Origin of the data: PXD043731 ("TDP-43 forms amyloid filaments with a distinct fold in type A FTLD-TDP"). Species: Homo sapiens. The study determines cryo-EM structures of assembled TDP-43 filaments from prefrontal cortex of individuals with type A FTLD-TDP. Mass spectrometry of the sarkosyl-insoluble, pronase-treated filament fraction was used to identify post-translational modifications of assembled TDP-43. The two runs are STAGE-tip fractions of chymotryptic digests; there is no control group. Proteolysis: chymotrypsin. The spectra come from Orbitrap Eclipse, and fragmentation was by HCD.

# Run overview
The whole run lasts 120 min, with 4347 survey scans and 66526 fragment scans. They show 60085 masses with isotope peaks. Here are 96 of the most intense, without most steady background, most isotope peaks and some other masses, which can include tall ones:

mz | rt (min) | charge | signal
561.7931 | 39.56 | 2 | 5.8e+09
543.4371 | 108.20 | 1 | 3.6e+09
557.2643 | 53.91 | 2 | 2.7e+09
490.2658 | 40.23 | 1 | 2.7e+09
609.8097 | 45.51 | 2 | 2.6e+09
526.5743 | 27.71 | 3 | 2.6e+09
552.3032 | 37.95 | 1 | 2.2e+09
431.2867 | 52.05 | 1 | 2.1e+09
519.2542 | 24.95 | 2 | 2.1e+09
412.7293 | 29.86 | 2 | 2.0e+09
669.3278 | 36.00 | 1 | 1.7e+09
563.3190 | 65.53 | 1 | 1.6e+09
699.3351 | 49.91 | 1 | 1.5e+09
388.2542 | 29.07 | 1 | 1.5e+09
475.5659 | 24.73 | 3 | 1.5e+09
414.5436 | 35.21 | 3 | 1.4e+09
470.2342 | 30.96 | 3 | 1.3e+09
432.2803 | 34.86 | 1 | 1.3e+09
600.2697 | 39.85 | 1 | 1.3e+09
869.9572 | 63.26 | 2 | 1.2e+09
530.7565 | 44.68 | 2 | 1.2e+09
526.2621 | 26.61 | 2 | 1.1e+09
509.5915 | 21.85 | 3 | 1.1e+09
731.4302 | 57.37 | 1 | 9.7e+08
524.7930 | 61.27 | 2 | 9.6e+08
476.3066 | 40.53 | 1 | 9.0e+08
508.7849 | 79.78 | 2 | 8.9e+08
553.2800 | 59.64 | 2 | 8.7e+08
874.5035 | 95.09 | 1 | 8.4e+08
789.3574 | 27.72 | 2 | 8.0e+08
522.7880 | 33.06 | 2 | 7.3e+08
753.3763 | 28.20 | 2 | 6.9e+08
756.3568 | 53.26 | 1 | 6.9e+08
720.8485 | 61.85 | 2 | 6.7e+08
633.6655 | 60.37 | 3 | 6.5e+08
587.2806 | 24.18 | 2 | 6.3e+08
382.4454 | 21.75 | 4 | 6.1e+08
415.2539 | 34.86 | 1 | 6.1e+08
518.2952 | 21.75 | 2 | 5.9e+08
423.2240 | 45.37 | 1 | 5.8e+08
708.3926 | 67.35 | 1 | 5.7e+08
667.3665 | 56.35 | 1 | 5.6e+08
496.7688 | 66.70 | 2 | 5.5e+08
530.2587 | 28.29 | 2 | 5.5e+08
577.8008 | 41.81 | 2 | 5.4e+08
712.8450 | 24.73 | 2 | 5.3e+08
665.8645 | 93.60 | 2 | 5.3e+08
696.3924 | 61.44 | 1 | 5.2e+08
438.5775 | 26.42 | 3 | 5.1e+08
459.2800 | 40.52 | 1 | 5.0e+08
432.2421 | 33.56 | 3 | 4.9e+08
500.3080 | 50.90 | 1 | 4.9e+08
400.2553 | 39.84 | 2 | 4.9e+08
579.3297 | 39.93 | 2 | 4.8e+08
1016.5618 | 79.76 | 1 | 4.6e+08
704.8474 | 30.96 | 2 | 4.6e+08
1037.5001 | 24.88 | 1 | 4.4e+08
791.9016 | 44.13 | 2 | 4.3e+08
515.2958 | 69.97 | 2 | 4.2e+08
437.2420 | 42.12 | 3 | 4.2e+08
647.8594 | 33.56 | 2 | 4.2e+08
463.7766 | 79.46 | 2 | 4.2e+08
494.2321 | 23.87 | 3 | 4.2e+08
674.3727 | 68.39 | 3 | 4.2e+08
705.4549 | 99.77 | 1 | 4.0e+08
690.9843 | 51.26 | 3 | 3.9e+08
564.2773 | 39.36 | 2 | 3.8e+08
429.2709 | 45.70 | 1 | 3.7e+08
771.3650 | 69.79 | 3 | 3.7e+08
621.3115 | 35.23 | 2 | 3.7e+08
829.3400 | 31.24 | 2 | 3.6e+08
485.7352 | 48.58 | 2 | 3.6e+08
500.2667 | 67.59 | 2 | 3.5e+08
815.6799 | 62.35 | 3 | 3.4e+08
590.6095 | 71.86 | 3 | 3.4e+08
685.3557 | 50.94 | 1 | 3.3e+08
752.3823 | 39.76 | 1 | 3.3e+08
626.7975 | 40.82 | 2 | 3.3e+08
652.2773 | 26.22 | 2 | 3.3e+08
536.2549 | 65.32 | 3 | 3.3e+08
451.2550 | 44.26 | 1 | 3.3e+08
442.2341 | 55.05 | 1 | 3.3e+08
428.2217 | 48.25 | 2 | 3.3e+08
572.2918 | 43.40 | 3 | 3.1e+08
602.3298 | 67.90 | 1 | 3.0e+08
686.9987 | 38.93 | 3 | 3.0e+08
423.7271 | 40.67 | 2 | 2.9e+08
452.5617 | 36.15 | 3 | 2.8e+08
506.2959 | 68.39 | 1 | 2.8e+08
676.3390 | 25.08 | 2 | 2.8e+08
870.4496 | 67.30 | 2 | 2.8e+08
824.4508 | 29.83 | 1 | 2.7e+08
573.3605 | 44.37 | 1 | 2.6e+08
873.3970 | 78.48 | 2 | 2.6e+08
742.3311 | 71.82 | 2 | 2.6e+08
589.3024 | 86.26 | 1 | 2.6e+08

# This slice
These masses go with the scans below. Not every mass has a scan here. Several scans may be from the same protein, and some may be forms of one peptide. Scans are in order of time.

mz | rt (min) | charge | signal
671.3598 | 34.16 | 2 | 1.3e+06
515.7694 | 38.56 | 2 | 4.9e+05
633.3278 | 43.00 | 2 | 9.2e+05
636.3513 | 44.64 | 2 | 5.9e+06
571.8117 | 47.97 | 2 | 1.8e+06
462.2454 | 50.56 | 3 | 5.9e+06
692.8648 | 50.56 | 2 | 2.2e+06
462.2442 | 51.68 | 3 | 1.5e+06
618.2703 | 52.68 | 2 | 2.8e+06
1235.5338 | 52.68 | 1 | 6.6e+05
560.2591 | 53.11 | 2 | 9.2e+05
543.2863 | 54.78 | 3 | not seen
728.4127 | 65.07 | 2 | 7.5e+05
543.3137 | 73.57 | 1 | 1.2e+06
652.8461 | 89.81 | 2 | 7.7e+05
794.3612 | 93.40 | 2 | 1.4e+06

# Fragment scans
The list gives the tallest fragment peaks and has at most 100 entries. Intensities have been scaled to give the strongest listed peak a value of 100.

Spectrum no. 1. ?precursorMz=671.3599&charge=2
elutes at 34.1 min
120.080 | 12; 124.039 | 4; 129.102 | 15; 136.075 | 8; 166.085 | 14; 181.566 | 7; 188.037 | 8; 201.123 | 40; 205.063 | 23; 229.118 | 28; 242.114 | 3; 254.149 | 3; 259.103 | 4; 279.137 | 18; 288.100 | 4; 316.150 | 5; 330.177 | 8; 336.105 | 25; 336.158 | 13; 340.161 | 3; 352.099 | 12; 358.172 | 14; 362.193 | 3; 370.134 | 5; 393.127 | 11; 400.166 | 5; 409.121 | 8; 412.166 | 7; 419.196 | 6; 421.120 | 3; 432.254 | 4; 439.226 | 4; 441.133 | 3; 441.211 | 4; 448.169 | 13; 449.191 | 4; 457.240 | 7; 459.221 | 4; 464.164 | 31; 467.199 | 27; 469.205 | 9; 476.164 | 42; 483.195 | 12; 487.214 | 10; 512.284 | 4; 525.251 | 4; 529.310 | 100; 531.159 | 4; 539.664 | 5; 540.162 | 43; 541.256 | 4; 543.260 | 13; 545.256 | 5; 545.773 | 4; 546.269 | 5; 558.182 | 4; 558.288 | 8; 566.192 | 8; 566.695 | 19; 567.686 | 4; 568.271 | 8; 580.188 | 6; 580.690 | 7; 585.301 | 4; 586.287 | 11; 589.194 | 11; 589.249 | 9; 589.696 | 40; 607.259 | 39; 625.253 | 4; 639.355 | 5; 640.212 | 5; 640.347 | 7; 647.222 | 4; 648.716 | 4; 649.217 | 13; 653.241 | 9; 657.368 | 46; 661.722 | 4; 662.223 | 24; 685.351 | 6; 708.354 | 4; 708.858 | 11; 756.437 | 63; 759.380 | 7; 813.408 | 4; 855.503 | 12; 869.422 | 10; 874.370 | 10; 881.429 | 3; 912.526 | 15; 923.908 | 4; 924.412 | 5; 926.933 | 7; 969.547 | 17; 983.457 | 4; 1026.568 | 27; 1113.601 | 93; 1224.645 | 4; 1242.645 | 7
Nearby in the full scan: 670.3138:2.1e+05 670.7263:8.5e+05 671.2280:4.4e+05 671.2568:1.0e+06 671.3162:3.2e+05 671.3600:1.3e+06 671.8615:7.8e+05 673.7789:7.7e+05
Explained peaks:
529.31 y5
1113.60 y12
756.44 y7
657.37 y6
201.12 a2
229.12 b2
1026.57 y11
969.55 y10
912.53 y9
855.50 y8
586.29 b7
487.21 b6
469.21 b6-H2O
568.27 b7-H2O
558.29 a7
1242.65 y13
640.35 y6-NH3
685.35 b8
639.36 y6-H2O
316.15 b3
432.25 y4
259.10 int(SGGG)
459.22 a6
512.28 y5-NH3
813.41 b9
Matches:
#1 VESGGGVVQPGRSL, firm
Source protein: Immunoglobulin heavy variable 3-30-5 (IGHV3-30-5, P0DP03) (or a close relative)

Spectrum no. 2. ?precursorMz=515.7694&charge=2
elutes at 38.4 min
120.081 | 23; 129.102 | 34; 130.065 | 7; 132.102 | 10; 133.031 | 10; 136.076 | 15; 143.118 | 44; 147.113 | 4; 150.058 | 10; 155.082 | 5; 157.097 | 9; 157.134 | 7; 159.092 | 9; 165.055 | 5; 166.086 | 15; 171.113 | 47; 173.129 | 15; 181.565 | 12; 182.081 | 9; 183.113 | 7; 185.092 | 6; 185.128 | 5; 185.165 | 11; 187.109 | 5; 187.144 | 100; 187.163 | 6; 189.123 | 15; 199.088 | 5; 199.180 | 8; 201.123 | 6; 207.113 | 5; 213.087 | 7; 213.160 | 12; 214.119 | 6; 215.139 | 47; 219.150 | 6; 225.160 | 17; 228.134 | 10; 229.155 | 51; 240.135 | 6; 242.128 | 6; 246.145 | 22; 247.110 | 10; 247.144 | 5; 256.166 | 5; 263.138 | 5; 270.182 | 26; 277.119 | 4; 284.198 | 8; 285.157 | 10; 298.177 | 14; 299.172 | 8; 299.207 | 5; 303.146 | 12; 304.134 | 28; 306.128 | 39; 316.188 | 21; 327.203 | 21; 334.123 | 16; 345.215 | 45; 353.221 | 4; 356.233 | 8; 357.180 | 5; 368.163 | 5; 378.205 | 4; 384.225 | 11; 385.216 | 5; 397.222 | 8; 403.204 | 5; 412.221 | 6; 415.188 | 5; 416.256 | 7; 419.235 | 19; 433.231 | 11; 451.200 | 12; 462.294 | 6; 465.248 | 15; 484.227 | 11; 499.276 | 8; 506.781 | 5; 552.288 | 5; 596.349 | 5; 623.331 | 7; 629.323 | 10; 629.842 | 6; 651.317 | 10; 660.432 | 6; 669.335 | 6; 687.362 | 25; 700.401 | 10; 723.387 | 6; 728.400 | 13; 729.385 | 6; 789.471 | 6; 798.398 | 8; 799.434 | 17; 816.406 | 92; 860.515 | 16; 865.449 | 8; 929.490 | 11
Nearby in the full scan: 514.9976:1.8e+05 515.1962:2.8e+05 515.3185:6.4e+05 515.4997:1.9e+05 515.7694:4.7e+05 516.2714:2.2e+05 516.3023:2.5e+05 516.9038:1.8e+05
Explained peaks:
187.14 a2
816.41 y6
215.14 b2
687.36 y5
120.08 immonium F
316.19 a3
465.25 y7++
166.09 y1
728.40 b6
303.15 y2
929.49 y7
433.23 b7++
700.40 a6
629.32 b5
865.45 b7
798.40 y6-H2O
669.34 y5-H2O
Matches:
#1 TLEERVHF, firm
Source protein: Septin-9 (SEPTIN9, Q9UHD8)

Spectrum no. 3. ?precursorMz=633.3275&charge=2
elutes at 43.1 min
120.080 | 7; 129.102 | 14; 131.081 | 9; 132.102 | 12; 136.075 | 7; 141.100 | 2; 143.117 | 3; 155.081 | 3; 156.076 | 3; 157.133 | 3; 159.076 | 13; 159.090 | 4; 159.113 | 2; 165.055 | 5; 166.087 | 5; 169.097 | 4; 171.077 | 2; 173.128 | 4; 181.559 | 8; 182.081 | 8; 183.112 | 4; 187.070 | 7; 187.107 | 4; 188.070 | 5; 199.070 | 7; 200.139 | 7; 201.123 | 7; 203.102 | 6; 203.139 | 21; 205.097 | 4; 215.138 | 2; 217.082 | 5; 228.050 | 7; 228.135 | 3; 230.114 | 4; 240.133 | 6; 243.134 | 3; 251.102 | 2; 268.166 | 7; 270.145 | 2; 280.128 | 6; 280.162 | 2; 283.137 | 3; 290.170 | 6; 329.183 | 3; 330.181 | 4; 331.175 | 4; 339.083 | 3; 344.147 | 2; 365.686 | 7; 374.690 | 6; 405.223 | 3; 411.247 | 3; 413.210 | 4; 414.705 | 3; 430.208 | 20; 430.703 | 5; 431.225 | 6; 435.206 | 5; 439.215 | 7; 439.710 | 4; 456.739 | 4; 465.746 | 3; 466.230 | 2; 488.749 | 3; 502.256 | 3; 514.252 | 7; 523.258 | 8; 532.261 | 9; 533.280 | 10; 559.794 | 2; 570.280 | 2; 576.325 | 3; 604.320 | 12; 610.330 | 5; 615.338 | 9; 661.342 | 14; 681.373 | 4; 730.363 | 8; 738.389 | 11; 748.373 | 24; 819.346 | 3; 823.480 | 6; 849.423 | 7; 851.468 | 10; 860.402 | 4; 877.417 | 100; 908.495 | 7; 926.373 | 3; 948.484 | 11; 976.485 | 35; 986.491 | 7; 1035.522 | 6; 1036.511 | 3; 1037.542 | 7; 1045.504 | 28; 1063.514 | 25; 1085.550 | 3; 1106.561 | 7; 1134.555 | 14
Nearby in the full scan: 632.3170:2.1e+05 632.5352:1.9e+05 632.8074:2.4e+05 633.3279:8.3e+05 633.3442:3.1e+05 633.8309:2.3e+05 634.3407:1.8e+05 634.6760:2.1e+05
Explained peaks:
877.42 b8
976.49 b9
1045.50 b10-H2O
1063.51 b10
748.37 b7
203.14 y2
430.21 b8-H2O++
1134.56 b11
661.34 b6
159.08 int(SA)
604.32 b5
132.10 y1
948.48 a9
533.28 b4
131.08 int(SA-CO)
532.26 b10++
523.26 b10-H2O++
730.36 b7-H2O
849.42 a8
120.08 immonium F
199.07 int(SE-H2O)
1106.56 a11
439.22 b8++
365.69 b7-H2O++
290.17 y3
1035.52 a10
374.69 b7++
217.08 int(SE)
430.70 b8-NH3++
169.10 int(VS-H2O)
230.11 int(TQ)
187.11 int(VS)
331.18 b6++
488.75 b9++
576.33 a5
405.22 b3
159.11 int(VS-CO)
Matches:
#1 RFTQAGSEVSAL, firm
Source protein: ATP synthase F(1) complex subunit beta, mitochondrial (ATP5F1B, P06576)

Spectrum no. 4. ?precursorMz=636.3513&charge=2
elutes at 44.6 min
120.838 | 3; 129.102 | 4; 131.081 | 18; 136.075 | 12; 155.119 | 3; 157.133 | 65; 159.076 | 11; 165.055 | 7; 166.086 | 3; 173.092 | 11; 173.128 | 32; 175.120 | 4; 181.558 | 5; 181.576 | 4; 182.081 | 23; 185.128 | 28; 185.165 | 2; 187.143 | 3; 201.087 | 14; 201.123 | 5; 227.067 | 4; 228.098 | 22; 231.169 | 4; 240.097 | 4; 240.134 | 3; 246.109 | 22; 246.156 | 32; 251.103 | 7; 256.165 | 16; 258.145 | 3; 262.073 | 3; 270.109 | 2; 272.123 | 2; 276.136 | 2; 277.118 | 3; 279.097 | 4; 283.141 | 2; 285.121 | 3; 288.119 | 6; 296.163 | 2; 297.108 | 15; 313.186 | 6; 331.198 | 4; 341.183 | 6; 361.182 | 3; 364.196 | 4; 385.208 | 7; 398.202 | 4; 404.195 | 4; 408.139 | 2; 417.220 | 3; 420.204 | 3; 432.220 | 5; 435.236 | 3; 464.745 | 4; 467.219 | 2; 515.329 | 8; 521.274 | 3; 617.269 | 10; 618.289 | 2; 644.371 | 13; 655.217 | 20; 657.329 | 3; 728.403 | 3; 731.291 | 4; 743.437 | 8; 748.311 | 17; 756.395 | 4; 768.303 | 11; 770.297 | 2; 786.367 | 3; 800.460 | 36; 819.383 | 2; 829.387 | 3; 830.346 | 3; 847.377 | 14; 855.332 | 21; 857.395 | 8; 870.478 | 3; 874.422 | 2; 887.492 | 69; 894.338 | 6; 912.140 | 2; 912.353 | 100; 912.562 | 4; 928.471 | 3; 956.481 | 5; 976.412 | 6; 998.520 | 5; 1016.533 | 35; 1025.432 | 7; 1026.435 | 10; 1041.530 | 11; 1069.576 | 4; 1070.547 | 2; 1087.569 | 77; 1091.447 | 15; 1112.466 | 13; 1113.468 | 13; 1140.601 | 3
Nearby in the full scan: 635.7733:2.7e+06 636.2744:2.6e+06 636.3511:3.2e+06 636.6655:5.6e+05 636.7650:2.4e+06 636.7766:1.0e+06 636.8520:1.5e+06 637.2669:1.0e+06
Explained peaks:
1087.57 y10
887.49 y8
157.13 a2
800.46 y7
1016.53 y9
185.13 b2
256.17 b3
644.37 y5
1041.53 b10
743.44 y6
515.33 y4
385.21 b4
288.12 int(AES)
998.52 y9-H2O
231.17 y2
521.27 b10++
1140.60 b11
1070.55 y10-NH3
270.11 int(AES-H2O)
Matches:
#1 AIAESGVERQVL, firm
Source protein: Proteasome subunit beta type-6 (PSMB6, P28072)

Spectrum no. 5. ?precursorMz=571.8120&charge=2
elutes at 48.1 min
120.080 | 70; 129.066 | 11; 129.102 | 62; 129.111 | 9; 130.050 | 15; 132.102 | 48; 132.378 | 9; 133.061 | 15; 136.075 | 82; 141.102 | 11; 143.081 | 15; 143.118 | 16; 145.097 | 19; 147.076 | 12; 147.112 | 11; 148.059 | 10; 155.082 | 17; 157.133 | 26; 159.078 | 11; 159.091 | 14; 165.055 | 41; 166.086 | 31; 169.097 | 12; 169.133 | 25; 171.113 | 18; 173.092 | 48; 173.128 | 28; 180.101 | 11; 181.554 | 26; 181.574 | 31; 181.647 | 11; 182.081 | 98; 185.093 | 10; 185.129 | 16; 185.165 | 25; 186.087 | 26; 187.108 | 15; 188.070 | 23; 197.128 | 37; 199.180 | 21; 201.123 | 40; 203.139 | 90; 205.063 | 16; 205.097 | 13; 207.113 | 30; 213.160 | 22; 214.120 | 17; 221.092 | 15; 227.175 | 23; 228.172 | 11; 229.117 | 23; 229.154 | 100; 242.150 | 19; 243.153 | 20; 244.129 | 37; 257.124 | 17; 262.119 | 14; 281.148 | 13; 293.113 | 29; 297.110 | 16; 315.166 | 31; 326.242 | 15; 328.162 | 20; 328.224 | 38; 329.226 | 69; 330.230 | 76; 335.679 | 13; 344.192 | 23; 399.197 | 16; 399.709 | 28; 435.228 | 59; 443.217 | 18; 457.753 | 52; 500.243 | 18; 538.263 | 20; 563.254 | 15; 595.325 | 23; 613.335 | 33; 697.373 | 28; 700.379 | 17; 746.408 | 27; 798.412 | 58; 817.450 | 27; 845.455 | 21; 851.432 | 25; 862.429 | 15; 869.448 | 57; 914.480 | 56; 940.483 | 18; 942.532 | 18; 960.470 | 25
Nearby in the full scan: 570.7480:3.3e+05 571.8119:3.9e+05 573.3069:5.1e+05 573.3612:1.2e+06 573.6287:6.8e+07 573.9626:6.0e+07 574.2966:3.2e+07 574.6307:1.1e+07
Explained peaks:
203.14 y2
798.41 b9
869.45 b10
173.09 b2
132.10 y1
244.13 b3
613.34 b7
315.17 b4
851.43 b10-H2O
595.33 b7-H2O
328.16 int(AAQG)
145.10 a2
500.24 b6
940.48 b11
155.08 b2-H2O
257.12 int(AQG)
214.12 int(AAA)
185.13 y2-H2O
Matches:
#1 TAAAQGIGQAAAL, firm
Source protein: Dehydrogenase/reductase SDR family member 6 (BDH2, Q9BUT1)

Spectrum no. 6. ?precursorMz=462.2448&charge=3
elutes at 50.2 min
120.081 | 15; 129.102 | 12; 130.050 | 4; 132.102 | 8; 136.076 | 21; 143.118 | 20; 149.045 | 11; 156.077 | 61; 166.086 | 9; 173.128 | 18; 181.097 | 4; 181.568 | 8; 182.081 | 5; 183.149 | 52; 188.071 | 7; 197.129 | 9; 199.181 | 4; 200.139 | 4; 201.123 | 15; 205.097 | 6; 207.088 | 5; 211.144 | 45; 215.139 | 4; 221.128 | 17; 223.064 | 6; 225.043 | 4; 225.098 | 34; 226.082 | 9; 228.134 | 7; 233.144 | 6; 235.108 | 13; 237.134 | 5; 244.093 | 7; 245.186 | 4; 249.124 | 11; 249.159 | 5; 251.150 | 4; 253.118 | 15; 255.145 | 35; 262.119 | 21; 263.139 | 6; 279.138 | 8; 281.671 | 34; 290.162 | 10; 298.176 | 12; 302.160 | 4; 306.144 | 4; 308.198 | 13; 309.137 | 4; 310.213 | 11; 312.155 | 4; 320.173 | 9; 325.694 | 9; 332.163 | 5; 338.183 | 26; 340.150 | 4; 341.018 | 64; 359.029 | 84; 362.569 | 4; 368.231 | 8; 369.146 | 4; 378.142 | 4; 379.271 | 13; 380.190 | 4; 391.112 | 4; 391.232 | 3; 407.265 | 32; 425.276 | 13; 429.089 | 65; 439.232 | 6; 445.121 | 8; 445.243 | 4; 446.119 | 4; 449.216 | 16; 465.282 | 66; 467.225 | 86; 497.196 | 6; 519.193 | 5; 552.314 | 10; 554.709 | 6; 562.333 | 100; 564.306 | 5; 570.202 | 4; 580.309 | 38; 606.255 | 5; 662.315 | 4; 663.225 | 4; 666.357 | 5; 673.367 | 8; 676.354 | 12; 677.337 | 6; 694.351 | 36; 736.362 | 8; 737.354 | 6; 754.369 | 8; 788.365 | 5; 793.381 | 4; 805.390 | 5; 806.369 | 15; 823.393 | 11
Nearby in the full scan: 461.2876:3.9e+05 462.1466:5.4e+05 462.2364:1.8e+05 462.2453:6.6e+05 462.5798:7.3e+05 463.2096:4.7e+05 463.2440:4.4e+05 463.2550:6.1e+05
Explained peaks:
562.33 y5
467.23 b4
465.28 y4
156.08 y1
183.15 int(PL-CO)
211.14 int(PL)
580.31 b5
694.35 b6
255.15 y2
225.10 b2
281.67 y5++
407.27 int(PPLV)
338.18 b3
173.13 int(SI-CO)
449.22 b4-H2O
806.37 b7-NH3
201.12 int(SI)
308.20 int(PPL)
310.21 int(PLV)
823.39 b7
552.31 a5
226.08 int(NE-H2O)
320.17 b3-H2O
673.37 y6-H2O
368.23 y3
244.09 int(NE)
228.13 int(LN)
233.14 y4++
439.23 a4
207.09 b2-H2O
666.36 a6
805.39 b7-H2O
237.13 y2-H2O
200.14 int(LN-CO)
Matches:
#1 HSIELNEPPLVH, firm
Source protein: Proteasome subunit beta type-6 (PSMB6, P28072)

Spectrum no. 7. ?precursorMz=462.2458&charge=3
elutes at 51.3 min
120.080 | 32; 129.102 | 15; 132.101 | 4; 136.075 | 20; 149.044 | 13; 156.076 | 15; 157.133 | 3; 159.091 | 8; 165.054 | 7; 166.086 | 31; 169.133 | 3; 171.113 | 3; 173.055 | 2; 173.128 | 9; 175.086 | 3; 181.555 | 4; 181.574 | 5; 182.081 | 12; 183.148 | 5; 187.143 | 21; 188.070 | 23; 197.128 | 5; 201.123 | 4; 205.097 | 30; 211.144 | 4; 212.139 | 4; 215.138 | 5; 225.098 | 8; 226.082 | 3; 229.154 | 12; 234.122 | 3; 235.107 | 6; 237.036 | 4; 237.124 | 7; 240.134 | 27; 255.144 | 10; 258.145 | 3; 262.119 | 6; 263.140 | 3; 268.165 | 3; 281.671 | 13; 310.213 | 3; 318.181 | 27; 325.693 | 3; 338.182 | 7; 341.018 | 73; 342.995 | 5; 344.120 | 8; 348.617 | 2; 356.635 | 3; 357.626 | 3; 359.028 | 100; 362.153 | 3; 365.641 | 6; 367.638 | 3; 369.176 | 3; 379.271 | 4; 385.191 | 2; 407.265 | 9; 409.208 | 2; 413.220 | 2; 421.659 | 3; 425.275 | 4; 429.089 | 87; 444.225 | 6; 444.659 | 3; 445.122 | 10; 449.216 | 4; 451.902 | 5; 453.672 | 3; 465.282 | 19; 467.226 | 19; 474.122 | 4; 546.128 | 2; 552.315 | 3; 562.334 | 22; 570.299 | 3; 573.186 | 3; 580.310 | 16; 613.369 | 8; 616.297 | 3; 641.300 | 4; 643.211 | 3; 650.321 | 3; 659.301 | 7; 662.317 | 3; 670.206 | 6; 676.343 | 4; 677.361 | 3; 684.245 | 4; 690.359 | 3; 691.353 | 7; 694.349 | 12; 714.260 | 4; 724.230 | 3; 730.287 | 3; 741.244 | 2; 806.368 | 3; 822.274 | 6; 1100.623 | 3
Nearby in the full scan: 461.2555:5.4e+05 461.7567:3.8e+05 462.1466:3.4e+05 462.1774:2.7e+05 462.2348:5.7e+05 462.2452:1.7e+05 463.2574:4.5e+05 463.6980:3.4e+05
The same precursor as scan 6. Recurring here: scan 6's b4, b5, b6, y1, y2, y4, y5 and y5++.
Explained peaks:
562.33 y5
465.28 y4
467.23 b4
580.31 b5
156.08 y1
281.67 y5++
694.35 b6
255.14 y2
225.10 b2
338.18 b3
676.34 b6-H2O
449.22 b4-H2O
806.37 b7-NH3
552.32 a5
Matches:
#1 HSIELNEPPLVH, firm
Source protein: Proteasome subunit beta type-6 (PSMB6, P28072)

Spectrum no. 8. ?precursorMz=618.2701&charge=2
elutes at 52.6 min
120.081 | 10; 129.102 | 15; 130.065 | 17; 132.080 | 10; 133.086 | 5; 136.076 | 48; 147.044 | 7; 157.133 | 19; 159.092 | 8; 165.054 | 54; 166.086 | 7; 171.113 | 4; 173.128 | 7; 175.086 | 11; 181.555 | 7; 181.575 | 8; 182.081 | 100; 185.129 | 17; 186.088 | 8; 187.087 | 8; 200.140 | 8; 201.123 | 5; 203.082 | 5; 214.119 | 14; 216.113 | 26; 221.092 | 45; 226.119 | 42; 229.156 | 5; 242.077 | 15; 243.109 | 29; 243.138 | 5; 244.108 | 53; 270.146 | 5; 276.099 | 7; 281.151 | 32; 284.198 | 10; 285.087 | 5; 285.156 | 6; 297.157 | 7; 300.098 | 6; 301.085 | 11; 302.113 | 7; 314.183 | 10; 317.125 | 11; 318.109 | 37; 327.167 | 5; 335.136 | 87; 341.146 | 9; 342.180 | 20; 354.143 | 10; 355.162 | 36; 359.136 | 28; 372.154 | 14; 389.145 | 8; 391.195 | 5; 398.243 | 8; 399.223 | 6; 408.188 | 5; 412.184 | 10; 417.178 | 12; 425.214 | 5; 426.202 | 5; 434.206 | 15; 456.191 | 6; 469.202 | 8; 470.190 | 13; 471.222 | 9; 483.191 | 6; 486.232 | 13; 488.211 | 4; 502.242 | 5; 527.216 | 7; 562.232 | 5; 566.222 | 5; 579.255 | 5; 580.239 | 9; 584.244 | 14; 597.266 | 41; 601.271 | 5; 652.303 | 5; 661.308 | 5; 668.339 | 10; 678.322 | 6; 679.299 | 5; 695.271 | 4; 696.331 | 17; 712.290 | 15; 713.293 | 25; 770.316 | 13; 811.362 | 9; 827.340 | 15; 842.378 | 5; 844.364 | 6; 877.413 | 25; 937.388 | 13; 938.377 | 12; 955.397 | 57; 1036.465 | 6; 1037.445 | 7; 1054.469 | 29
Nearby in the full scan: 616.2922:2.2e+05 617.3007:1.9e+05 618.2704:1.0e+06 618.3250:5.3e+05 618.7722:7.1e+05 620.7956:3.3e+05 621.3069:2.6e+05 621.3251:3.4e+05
Explained peaks:
182.08 y1
955.40 b9
244.11 b2
136.08 immonium Y
597.27 int(PQEGGQ)
355.16 int(PQE)
281.15 y2
243.11 int(GGQ)
1054.47 b10
359.14 b3
216.11 a2
877.41 y8
713.29 b6
342.18 int(GGQV)
827.34 b8
372.15 int(QEGG)
584.24 b5
770.32 b7
937.39 b9-H2O
470.19 int(DPQE)
938.38 b9-NH3
412.18 int(PQEG)
341.15 int(DPQ)
159.09 immonium W
1037.45 b10-NH3
1036.47 b10-H2O
456.19 b4
285.16 int(GQV)
652.30 y6
695.27 b6-H2O
Matches:
#1 GWDPQEGGQVY, firm
Source protein: Proteasome subunit beta type-6 (PSMB6, P28072)

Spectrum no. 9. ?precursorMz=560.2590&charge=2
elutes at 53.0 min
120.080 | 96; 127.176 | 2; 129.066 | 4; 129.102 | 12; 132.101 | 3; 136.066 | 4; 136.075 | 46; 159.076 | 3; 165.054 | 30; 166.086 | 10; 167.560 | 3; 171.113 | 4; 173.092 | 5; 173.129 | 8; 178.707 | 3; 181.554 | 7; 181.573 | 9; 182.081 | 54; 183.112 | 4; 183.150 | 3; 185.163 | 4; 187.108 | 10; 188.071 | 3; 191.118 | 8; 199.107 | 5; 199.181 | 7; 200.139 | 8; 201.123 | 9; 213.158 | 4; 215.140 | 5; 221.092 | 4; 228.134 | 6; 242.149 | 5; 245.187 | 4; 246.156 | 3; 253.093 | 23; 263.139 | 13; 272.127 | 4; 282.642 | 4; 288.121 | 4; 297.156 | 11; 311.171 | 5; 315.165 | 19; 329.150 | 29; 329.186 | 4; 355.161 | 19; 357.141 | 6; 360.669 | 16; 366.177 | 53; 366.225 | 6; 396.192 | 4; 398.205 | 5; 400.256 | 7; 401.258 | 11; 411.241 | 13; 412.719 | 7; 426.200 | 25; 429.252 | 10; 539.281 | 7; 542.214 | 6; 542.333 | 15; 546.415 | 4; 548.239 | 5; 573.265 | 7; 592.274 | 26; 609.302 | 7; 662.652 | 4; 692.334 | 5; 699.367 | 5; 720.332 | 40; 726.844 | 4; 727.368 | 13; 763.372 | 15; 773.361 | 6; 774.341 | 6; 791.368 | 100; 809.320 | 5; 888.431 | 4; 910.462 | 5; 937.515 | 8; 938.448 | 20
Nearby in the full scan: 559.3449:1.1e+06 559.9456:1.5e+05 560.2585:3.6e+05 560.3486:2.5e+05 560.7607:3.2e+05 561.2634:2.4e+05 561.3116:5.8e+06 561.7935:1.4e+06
Explained peaks:
791.37 b7
120.08 immonium F
182.08 y1
366.18 b3
136.08 immonium Y
720.33 b6
329.15 y2
592.27 b5
426.20 int(PEQA)
253.09 b2
355.16 int(PEQ)
360.67 b6++
763.37 a7
573.27 int(PEQAF)
774.34 b7-NH3
773.36 b7-H2O
692.33 a6
396.19 b7++
Matches:
#1 DHLPEQAFY, firm
Source protein: ATP synthase F(1) complex subunit beta, mitochondrial (ATP5F1B, P06576)

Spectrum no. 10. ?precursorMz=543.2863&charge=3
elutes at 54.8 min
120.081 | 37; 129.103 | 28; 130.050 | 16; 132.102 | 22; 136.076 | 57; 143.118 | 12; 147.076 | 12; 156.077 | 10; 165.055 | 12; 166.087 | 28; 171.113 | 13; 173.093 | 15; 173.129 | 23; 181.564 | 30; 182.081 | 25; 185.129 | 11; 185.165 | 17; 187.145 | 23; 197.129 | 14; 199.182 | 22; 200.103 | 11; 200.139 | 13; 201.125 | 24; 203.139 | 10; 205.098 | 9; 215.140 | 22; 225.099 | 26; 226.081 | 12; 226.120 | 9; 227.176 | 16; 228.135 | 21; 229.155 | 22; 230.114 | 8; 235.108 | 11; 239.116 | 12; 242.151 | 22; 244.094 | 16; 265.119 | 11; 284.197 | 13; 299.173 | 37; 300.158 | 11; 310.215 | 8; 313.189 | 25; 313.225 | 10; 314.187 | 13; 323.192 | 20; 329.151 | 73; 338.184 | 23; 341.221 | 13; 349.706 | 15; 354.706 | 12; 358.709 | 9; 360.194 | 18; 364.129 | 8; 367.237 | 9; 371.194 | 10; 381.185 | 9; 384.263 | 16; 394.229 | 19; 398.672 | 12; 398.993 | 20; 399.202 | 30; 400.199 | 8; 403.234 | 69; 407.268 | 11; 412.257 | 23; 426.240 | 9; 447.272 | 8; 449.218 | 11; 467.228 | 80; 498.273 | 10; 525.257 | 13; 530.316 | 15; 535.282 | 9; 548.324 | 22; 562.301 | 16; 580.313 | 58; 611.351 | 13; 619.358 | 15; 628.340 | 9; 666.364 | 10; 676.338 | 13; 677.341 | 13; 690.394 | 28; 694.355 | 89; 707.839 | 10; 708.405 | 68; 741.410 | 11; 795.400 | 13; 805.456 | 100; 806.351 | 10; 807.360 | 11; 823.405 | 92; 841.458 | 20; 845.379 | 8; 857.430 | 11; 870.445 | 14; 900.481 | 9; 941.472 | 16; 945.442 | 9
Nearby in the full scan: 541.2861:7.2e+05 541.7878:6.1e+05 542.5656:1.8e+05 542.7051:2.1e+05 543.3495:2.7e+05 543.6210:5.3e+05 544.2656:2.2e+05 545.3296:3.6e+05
Relative to scan 7, this peptide measures about 243.12 Da heavier. The peaks in common include scan 7's b2, b3, b4, b5 and b6. Shifted by that mass, divided by the ion's charge: scan 7's y1 to 399.20 (y4 here), y2 to 498.27 (y5 here), y4 to 708.41 (y7 here), y5 to 805.46 (y8 here), y5++ to 403.23 (y8++ here).
Explained peaks:
805.46 y8
823.41 b7
694.36 b6
467.23 b4
403.23 y8++
708.41 y7
580.31 b5
399.20 y4
690.39 y7-H2O
225.10 b2
338.18 b3
548.32 int(PLVHT)
394.23 y8-H2O++
562.30 b5-H2O
619.36 int(PLVHTA)
611.35 y6
795.40 a7
676.34 b6-H2O
354.71 y7++
407.27 int(PPLV)
449.22 b4-H2O
200.10 y4++
666.36 a6
498.27 y5
381.19 y4-H2O
310.22 int(PLV)
447.27 int(PLVH)
Matches:
#1 HSIELNEPPLVHTAA, firm
Source protein: Proteasome subunit beta type-6 (PSMB6, P28072)

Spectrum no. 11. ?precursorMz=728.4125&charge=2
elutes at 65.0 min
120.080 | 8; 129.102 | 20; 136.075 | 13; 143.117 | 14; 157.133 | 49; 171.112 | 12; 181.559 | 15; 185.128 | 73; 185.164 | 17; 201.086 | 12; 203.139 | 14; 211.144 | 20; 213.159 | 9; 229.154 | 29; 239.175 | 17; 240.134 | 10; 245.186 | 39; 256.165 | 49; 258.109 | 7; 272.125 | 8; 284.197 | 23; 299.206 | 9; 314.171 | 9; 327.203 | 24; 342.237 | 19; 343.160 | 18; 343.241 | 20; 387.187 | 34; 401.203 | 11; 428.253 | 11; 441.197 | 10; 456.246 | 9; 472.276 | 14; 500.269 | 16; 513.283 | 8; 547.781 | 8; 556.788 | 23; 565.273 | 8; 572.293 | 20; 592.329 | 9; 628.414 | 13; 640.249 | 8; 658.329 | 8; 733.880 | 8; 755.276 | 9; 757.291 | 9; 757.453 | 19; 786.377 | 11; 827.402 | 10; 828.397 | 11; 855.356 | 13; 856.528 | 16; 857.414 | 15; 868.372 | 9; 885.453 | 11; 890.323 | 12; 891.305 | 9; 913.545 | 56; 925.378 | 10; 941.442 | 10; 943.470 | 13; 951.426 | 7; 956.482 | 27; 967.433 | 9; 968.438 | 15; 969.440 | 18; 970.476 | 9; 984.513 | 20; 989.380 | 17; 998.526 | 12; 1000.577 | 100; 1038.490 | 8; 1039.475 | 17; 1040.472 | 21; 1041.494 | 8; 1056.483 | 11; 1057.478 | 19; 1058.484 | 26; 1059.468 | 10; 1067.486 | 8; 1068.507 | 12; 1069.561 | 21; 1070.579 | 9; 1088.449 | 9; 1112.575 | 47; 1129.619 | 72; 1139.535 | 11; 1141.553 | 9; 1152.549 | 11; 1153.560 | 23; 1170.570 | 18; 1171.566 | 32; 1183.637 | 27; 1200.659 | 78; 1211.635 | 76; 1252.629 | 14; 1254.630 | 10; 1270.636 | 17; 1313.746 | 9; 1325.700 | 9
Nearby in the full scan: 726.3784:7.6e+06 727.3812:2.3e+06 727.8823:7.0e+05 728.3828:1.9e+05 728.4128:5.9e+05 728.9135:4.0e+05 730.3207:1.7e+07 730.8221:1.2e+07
Explained peaks:
1000.58 y9
1200.66 y11
1211.64 b12
1129.62 y10
913.55 y8
256.17 b3
1112.58 b11
245.19 y2
1183.64 y11-NH3
327.20 b4
556.79 b11++
984.51 b10
757.45 y6
856.53 y7
628.41 y5
428.25 a5
401.20 int(IAES)
314.17 int(IAE)
299.21 a4
456.25 b5
1313.75 y12
547.78 b11-H2O++
Matches:
#1 AAIAESGVERQVLL, firm
Source protein: Proteasome subunit beta type-6 (PSMB6, P28072)

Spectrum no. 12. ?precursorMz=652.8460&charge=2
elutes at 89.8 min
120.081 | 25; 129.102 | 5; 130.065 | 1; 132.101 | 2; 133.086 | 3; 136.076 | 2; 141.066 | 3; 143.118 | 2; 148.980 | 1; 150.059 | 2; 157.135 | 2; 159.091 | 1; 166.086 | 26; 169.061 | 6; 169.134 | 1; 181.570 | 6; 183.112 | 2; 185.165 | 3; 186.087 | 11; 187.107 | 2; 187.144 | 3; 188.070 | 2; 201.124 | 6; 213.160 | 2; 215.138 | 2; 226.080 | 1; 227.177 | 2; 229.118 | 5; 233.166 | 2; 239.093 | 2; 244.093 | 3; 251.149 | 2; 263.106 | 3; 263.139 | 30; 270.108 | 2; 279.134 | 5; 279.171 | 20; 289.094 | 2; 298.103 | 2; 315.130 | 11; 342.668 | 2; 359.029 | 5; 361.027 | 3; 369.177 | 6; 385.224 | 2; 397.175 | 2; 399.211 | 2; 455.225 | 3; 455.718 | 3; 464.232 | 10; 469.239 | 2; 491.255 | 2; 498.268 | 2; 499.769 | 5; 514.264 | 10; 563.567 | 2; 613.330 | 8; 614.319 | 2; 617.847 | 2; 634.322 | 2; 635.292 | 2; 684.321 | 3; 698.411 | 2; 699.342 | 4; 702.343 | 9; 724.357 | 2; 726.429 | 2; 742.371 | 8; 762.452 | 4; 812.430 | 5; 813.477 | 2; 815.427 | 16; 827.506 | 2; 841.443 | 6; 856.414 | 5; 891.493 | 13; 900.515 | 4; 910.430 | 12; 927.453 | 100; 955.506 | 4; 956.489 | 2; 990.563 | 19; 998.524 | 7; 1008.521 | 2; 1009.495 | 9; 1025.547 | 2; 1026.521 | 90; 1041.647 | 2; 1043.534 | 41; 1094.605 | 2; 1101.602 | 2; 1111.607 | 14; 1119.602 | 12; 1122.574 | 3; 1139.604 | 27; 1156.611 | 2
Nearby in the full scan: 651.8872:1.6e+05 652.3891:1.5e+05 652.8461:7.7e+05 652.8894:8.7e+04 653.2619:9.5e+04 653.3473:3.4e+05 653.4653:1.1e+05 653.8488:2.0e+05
Explained peaks:
927.45 b8
1026.52 b9
1139.60 b10
166.09 y1
120.08 immonium F
279.17 y2
990.56 y8
1111.61 a10
891.49 y7
1119.60 y9
910.43 b8-NH3
315.13 b3
186.09 b2
464.23 b8++
514.26 int(EVER)
1009.50 b9-NH3
998.52 a9
169.06 b2-NH3
201.12 int(EV-CO)
229.12 int(EV)
812.43 b7
699.34 b6
762.45 y6
455.23 b8-H2O++
244.09 int(NE)
455.72 b8-NH3++
185.17 int(VL-CO)
1122.57 b10-NH3
1101.60 y9-H2O
213.16 int(VL)
298.10 b3-NH3
1008.52 b9-H2O
397.18 b4-NH3
226.08 int(NE-H2O)
Matches:
#1 ANEVERLDVLF, firm
Source protein: Dehydrogenase/reductase SDR family member 6 (BDH2, Q9BUT1)

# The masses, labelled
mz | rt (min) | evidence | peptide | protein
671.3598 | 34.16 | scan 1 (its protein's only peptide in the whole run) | VESGGGVVQPGRSL | IGHV3-30-5 (or a close relative) (rests on one peptide)
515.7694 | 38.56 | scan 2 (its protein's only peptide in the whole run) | TLEERVHF | SEPTIN9 (rests on one peptide)
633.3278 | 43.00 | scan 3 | RFTQAGSEVSAL | ATP5F1B
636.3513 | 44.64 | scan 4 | AIAESGVERQVL | PSMB6
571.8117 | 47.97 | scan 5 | TAAAQGIGQAAAL | BDH2
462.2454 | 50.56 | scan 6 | HSIELNEPPLVH | PSMB6
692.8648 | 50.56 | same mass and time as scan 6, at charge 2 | HSIELNEPPLVH | PSMB6
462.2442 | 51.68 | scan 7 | HSIELNEPPLVH | PSMB6
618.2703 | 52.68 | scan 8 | GWDPQEGGQVY | PSMB6
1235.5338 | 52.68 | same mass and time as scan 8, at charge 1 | GWDPQEGGQVY | PSMB6
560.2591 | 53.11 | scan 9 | DHLPEQAFY | ATP5F1B
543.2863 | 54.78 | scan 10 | HSIELNEPPLVHTAA | PSMB6
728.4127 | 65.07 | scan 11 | AAIAESGVERQVLL | PSMB6
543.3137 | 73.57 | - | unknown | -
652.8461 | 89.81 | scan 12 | ANEVERLDVLF | BDH2
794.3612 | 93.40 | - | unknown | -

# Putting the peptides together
- Scans 3 and 9: 2 peptides of ATP synthase F(1) complex subunit beta, mitochondrial (ATP5F1B, P06576). These scans cover residues 310-321 and 500-508 of its 529 residues.
- Scans 4, 6, 7, 8, 10 and 11: 5 peptides of Proteasome subunit beta type-6 (PSMB6, P28072). These scans cover residues 100-114, 136-146 and 211-224 of its 239 residues.
- Scans 5 and 12: 2 peptides of Dehydrogenase/reductase SDR family member 6 (BDH2, Q9BUT1). These scans cover residues 12-24 and 69-79 of its 245 residues.